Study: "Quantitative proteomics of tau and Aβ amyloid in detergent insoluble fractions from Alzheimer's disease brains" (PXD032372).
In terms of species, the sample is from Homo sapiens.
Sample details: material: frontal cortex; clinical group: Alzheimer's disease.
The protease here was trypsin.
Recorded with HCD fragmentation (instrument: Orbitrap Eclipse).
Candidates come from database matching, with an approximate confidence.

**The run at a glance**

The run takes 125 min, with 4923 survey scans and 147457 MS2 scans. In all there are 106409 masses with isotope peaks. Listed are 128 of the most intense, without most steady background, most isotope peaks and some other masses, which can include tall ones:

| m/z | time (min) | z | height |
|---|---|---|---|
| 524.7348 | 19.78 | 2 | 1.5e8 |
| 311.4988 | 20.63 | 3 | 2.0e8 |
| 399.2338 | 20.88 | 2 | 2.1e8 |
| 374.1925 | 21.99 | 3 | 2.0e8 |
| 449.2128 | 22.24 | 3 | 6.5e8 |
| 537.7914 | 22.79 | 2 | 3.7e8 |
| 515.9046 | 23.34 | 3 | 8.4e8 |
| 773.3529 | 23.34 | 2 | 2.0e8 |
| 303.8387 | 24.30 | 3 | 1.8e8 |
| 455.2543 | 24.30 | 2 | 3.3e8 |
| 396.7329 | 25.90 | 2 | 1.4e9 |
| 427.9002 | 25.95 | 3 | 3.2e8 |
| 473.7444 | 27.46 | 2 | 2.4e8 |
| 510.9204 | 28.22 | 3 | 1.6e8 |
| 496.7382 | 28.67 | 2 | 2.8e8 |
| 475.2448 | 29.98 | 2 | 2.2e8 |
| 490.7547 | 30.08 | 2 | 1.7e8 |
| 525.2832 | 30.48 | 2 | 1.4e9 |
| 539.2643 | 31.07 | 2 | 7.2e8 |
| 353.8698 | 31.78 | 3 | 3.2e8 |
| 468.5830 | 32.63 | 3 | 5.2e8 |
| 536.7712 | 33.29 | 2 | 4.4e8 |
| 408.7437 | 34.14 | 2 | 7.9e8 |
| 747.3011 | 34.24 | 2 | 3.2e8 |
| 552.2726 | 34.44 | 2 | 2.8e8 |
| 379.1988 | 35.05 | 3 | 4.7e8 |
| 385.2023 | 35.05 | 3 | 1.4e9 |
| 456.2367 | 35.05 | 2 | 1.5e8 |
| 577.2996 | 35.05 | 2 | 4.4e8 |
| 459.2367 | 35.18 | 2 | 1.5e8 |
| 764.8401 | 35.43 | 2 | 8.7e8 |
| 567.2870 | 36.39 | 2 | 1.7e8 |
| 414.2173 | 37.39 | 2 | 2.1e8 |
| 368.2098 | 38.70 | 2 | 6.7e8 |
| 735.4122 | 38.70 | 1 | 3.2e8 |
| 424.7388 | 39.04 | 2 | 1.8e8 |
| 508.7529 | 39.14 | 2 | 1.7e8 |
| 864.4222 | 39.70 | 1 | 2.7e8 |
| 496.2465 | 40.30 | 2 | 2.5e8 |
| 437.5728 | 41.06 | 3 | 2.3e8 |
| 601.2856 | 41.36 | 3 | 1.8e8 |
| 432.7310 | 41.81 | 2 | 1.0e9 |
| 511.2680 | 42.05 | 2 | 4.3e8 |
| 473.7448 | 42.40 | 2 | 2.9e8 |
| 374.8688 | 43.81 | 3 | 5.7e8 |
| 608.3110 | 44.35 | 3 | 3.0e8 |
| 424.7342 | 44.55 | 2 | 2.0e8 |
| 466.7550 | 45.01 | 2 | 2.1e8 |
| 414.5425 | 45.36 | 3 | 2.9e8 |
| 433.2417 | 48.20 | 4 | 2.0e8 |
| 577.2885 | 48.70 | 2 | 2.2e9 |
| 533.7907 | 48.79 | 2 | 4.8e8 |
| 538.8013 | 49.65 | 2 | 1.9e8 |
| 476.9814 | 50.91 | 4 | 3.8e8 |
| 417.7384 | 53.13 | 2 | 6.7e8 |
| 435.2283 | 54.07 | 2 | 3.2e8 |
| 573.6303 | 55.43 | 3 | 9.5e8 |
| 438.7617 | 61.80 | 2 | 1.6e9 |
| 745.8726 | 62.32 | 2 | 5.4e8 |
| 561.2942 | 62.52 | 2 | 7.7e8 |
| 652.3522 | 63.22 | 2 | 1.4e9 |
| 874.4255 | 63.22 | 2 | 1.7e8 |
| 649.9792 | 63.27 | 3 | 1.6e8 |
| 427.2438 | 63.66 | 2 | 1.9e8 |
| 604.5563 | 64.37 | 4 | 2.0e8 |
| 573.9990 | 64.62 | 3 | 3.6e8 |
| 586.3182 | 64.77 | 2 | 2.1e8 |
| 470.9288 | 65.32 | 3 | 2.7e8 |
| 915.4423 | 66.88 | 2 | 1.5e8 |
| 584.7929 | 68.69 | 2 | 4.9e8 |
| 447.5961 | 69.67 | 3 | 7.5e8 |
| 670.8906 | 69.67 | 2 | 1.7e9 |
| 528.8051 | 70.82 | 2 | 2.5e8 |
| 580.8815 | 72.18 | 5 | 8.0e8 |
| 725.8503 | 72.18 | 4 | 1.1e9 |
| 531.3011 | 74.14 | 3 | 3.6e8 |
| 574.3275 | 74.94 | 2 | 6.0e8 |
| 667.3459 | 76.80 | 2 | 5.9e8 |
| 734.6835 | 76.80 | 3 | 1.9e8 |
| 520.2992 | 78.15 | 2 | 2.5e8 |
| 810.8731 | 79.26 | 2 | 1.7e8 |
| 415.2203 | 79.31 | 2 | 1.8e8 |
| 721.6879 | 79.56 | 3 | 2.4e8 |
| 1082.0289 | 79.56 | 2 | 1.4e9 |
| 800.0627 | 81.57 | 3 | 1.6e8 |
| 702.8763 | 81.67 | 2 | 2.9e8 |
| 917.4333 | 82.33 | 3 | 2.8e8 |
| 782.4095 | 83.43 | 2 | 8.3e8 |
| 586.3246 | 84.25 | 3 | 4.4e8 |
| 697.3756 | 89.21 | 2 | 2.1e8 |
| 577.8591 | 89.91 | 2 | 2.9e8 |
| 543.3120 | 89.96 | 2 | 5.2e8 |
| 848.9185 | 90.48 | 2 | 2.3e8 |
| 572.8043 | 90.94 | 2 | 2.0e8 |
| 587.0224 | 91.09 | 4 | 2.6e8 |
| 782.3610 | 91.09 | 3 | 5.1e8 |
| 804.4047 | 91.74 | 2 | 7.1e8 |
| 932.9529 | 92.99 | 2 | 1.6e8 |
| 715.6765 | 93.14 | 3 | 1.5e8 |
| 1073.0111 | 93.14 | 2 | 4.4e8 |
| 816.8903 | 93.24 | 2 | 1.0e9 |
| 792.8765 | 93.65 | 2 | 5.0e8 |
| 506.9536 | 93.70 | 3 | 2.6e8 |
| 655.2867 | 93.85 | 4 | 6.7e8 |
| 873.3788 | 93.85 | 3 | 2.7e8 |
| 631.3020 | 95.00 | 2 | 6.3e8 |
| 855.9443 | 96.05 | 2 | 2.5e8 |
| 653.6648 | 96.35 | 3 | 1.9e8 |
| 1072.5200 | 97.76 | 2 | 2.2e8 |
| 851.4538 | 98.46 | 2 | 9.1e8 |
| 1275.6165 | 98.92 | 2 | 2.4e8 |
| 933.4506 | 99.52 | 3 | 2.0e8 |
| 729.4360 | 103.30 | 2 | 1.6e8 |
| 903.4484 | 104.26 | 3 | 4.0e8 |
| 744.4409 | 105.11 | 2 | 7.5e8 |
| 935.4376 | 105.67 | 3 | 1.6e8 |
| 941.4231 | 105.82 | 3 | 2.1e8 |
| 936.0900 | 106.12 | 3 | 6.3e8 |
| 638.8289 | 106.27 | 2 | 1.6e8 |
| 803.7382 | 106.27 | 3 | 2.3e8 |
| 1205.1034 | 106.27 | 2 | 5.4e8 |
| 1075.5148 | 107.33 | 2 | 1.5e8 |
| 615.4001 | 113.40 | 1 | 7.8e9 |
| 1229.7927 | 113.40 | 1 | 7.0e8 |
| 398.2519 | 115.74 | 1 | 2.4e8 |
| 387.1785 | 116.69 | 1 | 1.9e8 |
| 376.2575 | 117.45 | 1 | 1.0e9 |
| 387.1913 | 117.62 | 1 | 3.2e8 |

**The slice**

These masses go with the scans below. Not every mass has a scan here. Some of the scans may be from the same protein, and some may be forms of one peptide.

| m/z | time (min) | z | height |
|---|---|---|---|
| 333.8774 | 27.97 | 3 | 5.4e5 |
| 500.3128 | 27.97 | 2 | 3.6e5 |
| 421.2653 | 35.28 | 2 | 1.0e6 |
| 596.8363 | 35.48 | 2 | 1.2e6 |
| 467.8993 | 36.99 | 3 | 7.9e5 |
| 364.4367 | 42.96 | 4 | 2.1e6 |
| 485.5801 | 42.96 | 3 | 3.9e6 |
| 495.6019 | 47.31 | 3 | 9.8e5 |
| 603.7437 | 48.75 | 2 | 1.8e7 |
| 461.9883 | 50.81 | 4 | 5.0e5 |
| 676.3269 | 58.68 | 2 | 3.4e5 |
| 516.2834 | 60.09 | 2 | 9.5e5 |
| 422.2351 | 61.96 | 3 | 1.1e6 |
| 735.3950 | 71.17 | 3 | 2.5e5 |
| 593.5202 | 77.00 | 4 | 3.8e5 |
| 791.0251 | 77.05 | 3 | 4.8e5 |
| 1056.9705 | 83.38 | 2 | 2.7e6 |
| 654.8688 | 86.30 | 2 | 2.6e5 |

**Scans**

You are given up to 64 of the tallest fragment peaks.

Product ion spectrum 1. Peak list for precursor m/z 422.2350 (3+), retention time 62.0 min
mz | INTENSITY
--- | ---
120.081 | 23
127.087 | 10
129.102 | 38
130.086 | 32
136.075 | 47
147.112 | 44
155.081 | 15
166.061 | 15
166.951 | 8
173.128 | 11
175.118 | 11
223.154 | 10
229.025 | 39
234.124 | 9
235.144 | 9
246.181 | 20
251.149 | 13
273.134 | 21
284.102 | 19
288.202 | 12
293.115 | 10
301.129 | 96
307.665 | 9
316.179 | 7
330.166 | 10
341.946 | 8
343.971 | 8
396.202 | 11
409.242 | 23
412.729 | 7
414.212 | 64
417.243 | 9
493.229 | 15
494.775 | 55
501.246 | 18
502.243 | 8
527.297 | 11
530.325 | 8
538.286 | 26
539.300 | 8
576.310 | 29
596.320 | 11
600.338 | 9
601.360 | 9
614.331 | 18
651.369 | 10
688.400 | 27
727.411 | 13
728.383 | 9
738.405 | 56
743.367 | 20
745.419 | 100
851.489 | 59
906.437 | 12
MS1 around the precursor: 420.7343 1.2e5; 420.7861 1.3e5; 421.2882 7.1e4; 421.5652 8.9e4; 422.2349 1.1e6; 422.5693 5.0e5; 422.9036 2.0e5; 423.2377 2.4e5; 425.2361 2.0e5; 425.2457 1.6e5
Peptide call: IYHISLEYVK (0.99)
Protein: mRNA (2'-O-methyladenosine-N(6)-)-methyltransferase (PCIF1, Q9H4Z3)
Annotation:
m/z 129.102: y(1)-H2O
m/z 130.086: y(1)-NH3
m/z 136.075: Imm-Y
m/z 147.112: y(1)
m/z 223.154: HI-CO internal
m/z 246.181: y(2)
m/z 251.149: HI internal
m/z 273.134: YH-CO internal
m/z 293.115: EY internal
m/z 301.129: YH internal
m/z 307.665: b(5)(2+)
m/z 330.166: SLE internal
m/z 396.202: b(3)-H2O
m/z 409.242: y(3)
m/z 414.212: b(3)
m/z 417.243: y(7)-H2O(2+)
m/z 493.229: SLEY internal
m/z 494.775: y(8)(2+)
m/z 501.246: YHIS internal
m/z 527.297: b(4)
m/z 538.286: y(4)
m/z 576.310: y(9)(2+)
m/z 596.320: b(5)-H2O
m/z 614.331: b(5)
m/z 651.369: y(5)
m/z 727.411: b(6)
m/z 738.405: y(6)
m/z 851.489: y(7)

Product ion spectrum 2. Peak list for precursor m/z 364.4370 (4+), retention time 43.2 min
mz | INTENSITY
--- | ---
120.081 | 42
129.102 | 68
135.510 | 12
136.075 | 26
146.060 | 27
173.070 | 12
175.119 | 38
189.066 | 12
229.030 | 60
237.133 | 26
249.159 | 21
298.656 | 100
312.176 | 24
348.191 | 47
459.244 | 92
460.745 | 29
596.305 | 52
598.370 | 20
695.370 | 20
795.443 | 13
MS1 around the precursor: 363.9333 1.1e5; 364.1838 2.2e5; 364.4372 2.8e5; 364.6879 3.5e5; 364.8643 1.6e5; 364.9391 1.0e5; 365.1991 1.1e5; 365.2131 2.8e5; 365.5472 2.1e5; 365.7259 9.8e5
Peptide call: KKLVDDC[Carbamidomethyl]HHFR (0.90)
Protein: Cytoplasmic dynein 2 heavy chain 1 (DYNC2H1, Q8NCM8)
Annotation:
m/z 120.081: Imm-F
m/z 129.102: b(2)(2+)
m/z 175.119: y(1)
m/z 298.656: y(4)(2+)
m/z 459.244: y(3)
m/z 596.305: y(4)

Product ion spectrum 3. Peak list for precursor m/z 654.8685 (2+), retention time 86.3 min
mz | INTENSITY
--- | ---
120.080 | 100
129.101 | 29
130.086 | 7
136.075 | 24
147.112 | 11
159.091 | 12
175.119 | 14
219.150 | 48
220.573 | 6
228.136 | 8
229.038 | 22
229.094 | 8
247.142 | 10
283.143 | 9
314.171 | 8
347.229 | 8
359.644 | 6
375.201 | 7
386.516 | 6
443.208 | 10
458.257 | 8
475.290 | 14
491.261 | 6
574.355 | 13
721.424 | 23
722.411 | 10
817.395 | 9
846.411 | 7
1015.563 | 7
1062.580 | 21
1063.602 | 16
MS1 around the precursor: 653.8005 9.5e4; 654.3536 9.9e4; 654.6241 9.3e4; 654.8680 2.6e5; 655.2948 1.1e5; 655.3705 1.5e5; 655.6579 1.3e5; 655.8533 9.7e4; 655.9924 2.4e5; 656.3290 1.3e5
Peptide call: FVNNLFVQLSK (0.99)
Protein: Rho GTPase-activating protein 5 (ARHGAP5, Q13017)
Annotation:
m/z 120.080: Imm-F
m/z 129.101: y(1)-H2O
m/z 130.086: y(1)-NH3
m/z 147.112: y(1)
m/z 219.150: a(2)
m/z 228.136: NL internal
m/z 229.094: NN internal
m/z 247.142: b(2)
m/z 347.229: y(3)
m/z 375.201: NLF internal
m/z 458.257: y(4)-NH3
m/z 475.290: y(4)
m/z 574.355: y(5)
m/z 721.424: y(6)
m/z 1062.580: y(9)

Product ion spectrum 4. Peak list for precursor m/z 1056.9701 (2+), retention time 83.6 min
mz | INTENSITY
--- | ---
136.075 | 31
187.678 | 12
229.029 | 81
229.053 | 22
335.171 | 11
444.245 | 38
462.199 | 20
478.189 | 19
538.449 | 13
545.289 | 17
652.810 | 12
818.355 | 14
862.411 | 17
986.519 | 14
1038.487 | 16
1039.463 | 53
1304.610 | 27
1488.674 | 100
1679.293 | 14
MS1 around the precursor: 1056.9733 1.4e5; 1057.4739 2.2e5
Peptide call: not identified

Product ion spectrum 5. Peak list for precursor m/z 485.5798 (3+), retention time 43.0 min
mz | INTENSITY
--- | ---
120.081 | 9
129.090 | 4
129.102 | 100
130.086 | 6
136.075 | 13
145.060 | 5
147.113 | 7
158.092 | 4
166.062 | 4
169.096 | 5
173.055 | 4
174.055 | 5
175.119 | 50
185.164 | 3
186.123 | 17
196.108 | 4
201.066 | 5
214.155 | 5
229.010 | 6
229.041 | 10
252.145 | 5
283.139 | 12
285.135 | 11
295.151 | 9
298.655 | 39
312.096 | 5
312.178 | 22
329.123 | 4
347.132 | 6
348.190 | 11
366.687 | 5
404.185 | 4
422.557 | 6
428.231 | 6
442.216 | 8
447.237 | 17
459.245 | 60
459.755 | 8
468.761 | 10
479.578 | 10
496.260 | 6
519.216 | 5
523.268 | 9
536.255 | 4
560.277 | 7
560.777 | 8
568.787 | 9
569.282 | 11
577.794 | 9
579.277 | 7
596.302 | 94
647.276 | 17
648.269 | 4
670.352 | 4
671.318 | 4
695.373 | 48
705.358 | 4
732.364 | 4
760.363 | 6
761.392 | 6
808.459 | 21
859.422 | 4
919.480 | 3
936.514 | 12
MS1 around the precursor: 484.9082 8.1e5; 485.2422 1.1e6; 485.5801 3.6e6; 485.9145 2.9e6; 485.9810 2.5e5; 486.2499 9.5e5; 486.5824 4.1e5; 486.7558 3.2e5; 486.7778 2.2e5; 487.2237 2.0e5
The same neutral mass as scan 2, in a different charge state and at about the same time. Shared peaks include scan 2's b(2)(2+), y(1), y(3), y(4) and y(4)(2+).
Peptide call: KKLVDDC[Carbamidomethyl]HHFR (0.60) or KKLVDDC[Carbamidomethyl]HFHR (0.15)
Protein: Cytoplasmic dynein 2 heavy chain 1 (DYNC2H1, Q8NCM8), if the peptide is right
Annotation (top candidate):
m/z 120.081: Imm-F
m/z 129.102: b(2)(2+)
m/z 158.092: y(1)-NH3
m/z 175.119: y(1)
m/z 285.135: HF internal
m/z 298.655: y(4)(2+)
m/z 442.216: y(3)-NH3
m/z 459.245: y(3)
m/z 479.578: prec-H2O(3+)
m/z 579.277: y(4)-NH3
m/z 596.302: y(4)

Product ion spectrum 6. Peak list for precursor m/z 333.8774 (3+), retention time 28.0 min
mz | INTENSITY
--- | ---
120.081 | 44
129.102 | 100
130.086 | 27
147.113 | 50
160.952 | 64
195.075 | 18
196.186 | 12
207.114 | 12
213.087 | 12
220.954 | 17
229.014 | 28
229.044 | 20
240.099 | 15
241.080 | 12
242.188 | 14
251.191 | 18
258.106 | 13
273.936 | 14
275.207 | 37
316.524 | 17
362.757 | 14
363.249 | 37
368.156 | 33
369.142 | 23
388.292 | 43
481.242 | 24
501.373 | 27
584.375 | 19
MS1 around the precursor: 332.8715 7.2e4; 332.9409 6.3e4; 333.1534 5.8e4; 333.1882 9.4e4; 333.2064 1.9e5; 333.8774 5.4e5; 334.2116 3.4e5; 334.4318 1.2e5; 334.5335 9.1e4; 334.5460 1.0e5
Peptide call: QEQLLLKK (0.99)
Protein: Signal transducer and activator of transcription 1-alpha/beta (STAT1, P42224)
Annotation:
m/z 129.102: y(1)-H2O
m/z 130.086: y(1)-NH3
m/z 147.113: y(1)
m/z 240.099: b(2)-H2O
m/z 241.080: b(2)-NH3
m/z 251.191: y(4)(2+)
m/z 258.106: b(2)
m/z 275.207: y(2)
m/z 363.249: y(6)-NH3(2+)
m/z 368.156: b(3)-H2O
m/z 369.142: b(3)-NH3
m/z 388.292: y(3)
m/z 481.242: b(4)-H2O
m/z 501.373: y(4)

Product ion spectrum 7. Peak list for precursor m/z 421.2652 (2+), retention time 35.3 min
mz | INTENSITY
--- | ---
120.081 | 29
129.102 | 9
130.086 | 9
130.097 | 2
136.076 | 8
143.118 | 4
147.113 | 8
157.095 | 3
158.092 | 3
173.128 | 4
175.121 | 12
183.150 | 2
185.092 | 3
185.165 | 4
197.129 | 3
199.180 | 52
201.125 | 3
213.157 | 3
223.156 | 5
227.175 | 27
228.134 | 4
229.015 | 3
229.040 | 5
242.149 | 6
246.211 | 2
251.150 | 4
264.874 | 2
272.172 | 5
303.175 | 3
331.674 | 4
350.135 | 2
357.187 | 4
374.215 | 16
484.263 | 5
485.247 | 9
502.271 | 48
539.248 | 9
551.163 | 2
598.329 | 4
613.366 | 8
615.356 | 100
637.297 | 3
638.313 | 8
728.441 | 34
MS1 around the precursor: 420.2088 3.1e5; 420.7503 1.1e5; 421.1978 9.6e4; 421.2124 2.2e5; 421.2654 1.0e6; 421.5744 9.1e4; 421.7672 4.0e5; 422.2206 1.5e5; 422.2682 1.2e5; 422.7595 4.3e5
Peptide call: ILIQAQR (0.98)
Protein: Signal transducer and activator of transcription 2 (STAT2, P52630) (or a close relative)
Annotation:
m/z 158.092: y(1)-NH3
m/z 175.121: y(1)
m/z 199.180: a(2)
m/z 227.175: b(2)
m/z 242.149: IQ internal
m/z 303.175: y(2)
m/z 357.187: y(3)-NH3
m/z 374.215: y(3)
m/z 484.263: y(4)-H2O
m/z 485.247: y(4)-NH3
m/z 502.271: y(4)
m/z 598.329: y(5)-NH3
m/z 615.356: y(5)
m/z 728.441: y(6)

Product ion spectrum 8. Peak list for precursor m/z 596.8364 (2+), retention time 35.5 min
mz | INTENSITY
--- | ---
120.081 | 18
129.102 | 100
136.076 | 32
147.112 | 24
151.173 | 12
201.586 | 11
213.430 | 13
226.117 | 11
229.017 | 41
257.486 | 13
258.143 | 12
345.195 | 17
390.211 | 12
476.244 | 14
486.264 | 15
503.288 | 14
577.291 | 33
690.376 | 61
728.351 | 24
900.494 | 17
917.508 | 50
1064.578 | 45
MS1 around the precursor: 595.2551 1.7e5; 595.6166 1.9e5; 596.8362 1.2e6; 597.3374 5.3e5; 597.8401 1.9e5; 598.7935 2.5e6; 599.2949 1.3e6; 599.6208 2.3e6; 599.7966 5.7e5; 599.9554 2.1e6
Peptide call: KFNILTSNQK (0.99)
Protein: Signal transducer and activator of transcription 2 (STAT2, P52630)
Annotation:
m/z 120.081: Imm-F
m/z 129.102: y(1)-H2O
m/z 147.112: y(1)
m/z 258.143: y(2)-NH3
m/z 390.211: b(3)
m/z 476.244: y(4)
m/z 486.264: b(4)-NH3
m/z 577.291: y(5)
m/z 690.376: y(6)
m/z 900.494: b(8)-H2O
m/z 917.508: y(8)
m/z 1064.578: y(9)

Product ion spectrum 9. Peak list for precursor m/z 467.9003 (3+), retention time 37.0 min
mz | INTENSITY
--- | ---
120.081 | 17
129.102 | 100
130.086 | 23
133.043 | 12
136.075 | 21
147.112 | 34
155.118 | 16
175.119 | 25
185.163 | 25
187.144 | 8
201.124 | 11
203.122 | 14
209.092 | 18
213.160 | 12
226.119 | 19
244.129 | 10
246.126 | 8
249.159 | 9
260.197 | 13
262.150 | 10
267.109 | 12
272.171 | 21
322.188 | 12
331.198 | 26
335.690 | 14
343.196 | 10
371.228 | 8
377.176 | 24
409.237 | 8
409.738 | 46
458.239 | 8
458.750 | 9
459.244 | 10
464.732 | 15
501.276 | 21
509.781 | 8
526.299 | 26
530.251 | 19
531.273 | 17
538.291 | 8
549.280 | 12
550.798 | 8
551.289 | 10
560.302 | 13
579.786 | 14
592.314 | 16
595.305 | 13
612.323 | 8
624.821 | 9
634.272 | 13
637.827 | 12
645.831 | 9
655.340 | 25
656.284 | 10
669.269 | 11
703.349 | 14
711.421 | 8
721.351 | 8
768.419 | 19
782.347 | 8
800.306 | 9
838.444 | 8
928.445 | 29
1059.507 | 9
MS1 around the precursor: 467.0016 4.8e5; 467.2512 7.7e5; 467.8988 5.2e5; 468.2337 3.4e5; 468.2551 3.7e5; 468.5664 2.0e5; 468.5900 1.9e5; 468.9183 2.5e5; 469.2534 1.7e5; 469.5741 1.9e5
Peptide call: DKVMC[Carbamidomethyl]IEHEIK (0.99)
Protein: Signal transducer and activator of transcription 1-alpha/beta (STAT1, P42224)
Annotation:
m/z 129.102: y(1)-H2O
m/z 130.086: y(1)-NH3
m/z 133.043: Imm-C(cam)
m/z 147.112: y(1)
m/z 226.119: b(2)-H2O
m/z 244.129: b(2)
m/z 260.197: y(2)
m/z 343.196: b(3)
m/z 371.228: y(3)-H2O
m/z 464.732: y(7)(2+)
m/z 526.299: y(4)
m/z 530.251: y(8)(2+)
m/z 579.786: y(9)(2+)
m/z 634.272: b(5)
m/z 655.340: y(5)
m/z 768.419: y(6)
m/z 928.445: y(7)
m/z 1059.507: y(8)

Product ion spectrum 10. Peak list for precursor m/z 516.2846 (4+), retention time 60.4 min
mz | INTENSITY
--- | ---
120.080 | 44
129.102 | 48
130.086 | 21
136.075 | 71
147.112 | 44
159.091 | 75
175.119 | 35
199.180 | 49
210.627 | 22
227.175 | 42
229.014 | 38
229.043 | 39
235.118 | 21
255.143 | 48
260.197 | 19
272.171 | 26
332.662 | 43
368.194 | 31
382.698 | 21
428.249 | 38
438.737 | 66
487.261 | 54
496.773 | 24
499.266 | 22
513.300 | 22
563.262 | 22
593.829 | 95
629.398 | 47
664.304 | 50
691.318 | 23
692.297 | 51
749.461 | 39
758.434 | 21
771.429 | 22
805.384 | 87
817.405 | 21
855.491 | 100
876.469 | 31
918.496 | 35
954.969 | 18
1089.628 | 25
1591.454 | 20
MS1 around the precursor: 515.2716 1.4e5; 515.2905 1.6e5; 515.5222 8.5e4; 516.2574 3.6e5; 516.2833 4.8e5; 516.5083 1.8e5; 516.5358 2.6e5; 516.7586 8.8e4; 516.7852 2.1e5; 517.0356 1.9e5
Peptide call: HRGPSEVLPPHPEVELLR (0.90)
Protein: mRNA (2'-O-methyladenosine-N(6)-)-methyltransferase (PCIF1, Q9H4Z3)
Annotation:
m/z 175.119: y(1)
m/z 332.662: b(6)(2+)
m/z 428.249: y(7)(2+)
m/z 438.737: b(8)(2+)
m/z 487.261: b(9)(2+)
m/z 496.773: y(8)(2+)
m/z 513.300: y(4)-NH3
m/z 593.829: y(10)(2+)
m/z 629.398: y(5)
m/z 664.304: b(6)
m/z 758.434: y(6)
m/z 855.491: y(7)
m/z 876.469: b(8)

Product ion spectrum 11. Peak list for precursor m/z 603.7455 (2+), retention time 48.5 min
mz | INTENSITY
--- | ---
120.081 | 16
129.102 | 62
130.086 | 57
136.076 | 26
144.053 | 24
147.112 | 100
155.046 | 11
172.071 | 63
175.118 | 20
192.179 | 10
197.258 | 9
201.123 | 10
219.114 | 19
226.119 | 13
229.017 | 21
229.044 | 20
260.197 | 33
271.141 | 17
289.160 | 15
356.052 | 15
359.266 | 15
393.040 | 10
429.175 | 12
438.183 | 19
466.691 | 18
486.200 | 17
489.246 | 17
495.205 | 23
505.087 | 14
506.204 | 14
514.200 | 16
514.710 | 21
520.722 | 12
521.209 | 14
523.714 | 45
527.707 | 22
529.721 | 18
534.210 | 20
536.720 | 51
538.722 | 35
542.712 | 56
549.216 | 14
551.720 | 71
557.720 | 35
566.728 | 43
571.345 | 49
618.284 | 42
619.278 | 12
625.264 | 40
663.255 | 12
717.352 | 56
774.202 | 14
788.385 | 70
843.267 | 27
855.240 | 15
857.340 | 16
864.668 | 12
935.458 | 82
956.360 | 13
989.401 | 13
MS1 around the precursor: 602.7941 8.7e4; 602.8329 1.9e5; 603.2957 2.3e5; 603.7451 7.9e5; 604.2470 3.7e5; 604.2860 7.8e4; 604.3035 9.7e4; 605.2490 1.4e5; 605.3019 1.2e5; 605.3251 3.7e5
Peptide call: not identified
Several fragments fit a peptide of similar m/z: GNVFAVEAENR, 2+, precursor 603.30. Ions: b(2) 172.071, y(1) 175.118, b(3) 271.141, y(2) 289.160, b(5) 489.246, y(5) 618.284, b(7) 717.352, y(7) 788.385, y(8) 935.458

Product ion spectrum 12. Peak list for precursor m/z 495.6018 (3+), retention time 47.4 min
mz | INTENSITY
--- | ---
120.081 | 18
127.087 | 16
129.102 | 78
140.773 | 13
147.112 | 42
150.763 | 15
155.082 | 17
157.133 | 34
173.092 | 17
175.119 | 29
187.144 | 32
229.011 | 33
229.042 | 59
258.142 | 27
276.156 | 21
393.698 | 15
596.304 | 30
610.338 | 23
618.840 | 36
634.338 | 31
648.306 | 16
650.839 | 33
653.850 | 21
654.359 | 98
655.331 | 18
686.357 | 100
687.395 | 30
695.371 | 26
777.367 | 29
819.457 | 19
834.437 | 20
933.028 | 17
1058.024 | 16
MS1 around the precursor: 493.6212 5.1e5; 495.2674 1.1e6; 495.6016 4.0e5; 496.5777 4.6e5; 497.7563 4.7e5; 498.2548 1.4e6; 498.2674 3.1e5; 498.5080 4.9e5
Peptide call: none found

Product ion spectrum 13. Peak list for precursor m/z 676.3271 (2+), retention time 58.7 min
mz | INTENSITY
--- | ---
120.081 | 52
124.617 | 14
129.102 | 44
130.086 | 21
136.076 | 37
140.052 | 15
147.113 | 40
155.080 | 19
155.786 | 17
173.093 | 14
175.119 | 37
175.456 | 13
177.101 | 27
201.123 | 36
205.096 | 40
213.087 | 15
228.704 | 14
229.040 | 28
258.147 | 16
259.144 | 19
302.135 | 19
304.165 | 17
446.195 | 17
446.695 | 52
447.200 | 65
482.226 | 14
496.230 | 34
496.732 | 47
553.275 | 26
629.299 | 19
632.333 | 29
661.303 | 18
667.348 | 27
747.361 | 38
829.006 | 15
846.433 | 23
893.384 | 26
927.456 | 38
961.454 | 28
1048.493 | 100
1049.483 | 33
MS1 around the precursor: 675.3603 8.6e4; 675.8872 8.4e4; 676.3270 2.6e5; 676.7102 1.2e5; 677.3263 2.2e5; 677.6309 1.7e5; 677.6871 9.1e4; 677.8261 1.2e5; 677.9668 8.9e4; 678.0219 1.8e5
Peptide call: GFVSDVDIQSER (0.99)
Protein: Sphingosine kinase 2 (SPHK2, Q9NRA0)
Annotation:
m/z 120.081: Imm-F
m/z 175.119: y(1)
m/z 177.101: a(2)
m/z 205.096: b(2)
m/z 302.135: VSD internal
m/z 304.165: b(3)
m/z 632.333: y(5)
m/z 747.361: y(6)
m/z 846.433: y(7)
m/z 961.454: b(9)
m/z 1048.493: b(10)

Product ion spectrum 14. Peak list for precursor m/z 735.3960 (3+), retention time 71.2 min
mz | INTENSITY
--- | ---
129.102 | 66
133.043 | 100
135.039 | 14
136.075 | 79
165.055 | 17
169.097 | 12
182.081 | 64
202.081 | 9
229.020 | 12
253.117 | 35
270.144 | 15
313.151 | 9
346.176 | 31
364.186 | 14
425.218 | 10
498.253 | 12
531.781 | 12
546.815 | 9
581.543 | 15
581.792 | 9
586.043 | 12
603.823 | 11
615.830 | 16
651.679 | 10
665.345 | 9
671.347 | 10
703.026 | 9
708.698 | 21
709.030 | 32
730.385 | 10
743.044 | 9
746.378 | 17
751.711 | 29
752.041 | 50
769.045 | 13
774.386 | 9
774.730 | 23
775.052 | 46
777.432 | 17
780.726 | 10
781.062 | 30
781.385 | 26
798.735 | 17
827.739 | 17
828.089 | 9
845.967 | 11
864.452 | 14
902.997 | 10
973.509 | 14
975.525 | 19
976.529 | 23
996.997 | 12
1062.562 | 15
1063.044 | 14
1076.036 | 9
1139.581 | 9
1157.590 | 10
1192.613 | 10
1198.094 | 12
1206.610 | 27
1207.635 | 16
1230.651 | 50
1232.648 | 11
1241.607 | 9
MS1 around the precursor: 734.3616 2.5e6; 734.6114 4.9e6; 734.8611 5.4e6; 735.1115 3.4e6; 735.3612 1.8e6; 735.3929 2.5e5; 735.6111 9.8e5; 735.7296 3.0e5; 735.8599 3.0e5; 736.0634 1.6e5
Peptide call: LSYLPATVEPASPTPAHSLPR (0.90)
Protein: Sphingosine kinase 2 (SPHK2, Q9NRA0)
Annotation:
m/z 136.075: Imm-Y
m/z 270.144: PAT internal
m/z 346.176: b(3)-H2O
m/z 364.186: b(3)
m/z 498.253: PATVE internal
m/z 531.781: y(10)(2+)
m/z 615.830: y(12)(2+)
m/z 671.347: y(13)-H2O(2+)
m/z 777.432: y(7)
m/z 864.452: y(17)(2+)
m/z 975.525: y(9)
m/z 976.529: y(9) iso1
m/z 1062.562: y(10)
m/z 1230.651: y(12)

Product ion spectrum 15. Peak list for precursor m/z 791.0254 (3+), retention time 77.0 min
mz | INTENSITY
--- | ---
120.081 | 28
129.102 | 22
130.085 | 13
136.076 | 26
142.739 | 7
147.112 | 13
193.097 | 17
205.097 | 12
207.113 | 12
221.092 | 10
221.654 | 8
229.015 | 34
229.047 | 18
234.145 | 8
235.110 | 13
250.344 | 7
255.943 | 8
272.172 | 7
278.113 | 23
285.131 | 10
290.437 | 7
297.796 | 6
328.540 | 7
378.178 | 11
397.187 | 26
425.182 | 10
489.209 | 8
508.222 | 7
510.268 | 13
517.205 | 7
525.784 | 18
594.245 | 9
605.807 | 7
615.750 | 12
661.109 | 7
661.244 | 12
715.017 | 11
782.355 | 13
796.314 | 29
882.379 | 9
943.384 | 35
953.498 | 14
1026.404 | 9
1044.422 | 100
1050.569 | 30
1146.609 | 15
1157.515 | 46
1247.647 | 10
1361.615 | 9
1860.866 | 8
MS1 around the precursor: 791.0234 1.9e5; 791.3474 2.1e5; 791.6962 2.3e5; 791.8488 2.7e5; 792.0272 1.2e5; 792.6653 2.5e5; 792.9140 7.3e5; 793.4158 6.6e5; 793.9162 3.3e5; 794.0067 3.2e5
Peptide call: YSEHFSIHC[Carbamidomethyl]C[Carbamidomethyl]PPFTFLNSK (0.90)
Protein: Myelin-associated oligodendrocyte basic protein (MOBP, Q13875)
Annotation:
m/z 120.081: Imm-F
m/z 129.102: y(1)-H2O
m/z 130.085: y(1)-NH3
m/z 136.076: Imm-Y
m/z 147.112: y(1)
m/z 234.145: y(2)
m/z 489.209: a(4)
m/z 517.205: b(4)
m/z 525.784: y(9)(2+)
m/z 605.807: y(10)(2+)
m/z 882.379: b(14)(2+)
m/z 953.498: y(8)
m/z 1050.569: y(9)
Probable second peptide in the scan: GYGFITFSDSEC[Carbamidomethyl]AK, 2+, precursor 791.35. Ions: b(2) 221.092, b(3) 278.113, y(3) 378.178, b(4) 425.182, y(7) 796.314, y(8) 943.384, y(10) 1157.515

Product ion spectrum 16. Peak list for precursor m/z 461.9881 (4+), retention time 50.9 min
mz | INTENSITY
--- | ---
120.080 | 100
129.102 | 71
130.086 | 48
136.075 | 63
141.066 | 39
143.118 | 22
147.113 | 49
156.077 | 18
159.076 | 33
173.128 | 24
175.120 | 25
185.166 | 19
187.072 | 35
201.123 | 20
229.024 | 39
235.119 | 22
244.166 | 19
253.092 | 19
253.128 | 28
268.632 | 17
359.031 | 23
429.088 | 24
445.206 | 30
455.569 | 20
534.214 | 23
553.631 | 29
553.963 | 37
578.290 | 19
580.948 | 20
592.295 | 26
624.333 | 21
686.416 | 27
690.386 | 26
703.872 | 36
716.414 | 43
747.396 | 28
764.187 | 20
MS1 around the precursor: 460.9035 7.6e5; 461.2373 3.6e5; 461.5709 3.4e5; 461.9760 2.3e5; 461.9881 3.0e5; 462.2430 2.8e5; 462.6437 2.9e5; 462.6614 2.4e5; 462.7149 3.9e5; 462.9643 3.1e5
Peptide call: no peptide assigned

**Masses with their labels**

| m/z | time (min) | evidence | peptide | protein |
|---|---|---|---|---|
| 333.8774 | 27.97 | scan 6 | QEQLLLKK | STAT1 |
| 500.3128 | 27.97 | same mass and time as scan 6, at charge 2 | QEQLLLKK | STAT1 |
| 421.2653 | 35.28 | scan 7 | ILIQAQR | STAT2 (or a close relative) |
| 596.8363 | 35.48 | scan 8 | KFNILTSNQK | STAT2 |
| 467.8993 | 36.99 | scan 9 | DKVMC[Carbamidomethyl]IEHEIK | STAT1 |
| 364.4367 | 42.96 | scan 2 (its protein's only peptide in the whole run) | KKLVDDC[Carbamidomethyl]HHFR | DYNC2H1 (rests on one peptide) |
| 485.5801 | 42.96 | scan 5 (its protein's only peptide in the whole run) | KKLVDDC[Carbamidomethyl]HHFR (uncertain) | DYNC2H1, if the peptide is right (rests on one peptide) |
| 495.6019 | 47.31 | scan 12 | not assigned | - |
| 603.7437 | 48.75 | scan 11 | not assigned | - |
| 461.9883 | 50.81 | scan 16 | not assigned | - |
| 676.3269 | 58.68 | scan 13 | GFVSDVDIQSER | SPHK2 |
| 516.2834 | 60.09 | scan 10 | HRGPSEVLPPHPEVELLR | PCIF1 |
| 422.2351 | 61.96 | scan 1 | IYHISLEYVK | PCIF1 |
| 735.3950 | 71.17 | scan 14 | LSYLPATVEPASPTPAHSLPR | SPHK2 |
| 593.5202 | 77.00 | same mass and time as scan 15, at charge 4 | YSEHFSIHC[Carbamidomethyl]C[Carbamidomethyl]PPFTFLNSK | MOBP |
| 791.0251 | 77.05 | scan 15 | YSEHFSIHC[Carbamidomethyl]C[Carbamidomethyl]PPFTFLNSK | MOBP |
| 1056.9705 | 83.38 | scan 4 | not assigned | - |
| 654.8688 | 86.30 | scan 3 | FVNNLFVQLSK | ARHGAP5 |

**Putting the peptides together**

- Scans 1 and 10: 2 peptides of mRNA (2'-O-methyladenosine-N(6)-)-methyltransferase (PCIF1, Q9H4Z3). These scans cover residues 188-205 and 364-373 of its 704 residues.
- Scans 6 and 9: 2 peptides of Signal transducer and activator of transcription 1-alpha/beta (STAT1, P42224). These scans cover residues 151-161 and 194-201 of its 750 residues.
- Scans 7 and 8: 2 peptides of Signal transducer and activator of transcription 2 (STAT2, P52630). These scans cover residues 118-124 and 375-384 of its 851 residues. 1 of the peptides could also come from a close relative.
- Scans 13 and 14: 2 peptides of Sphingosine kinase 2 (SPHK2, Q9NRA0). These scans cover residues 338-349 and 376-396 of its 654 residues.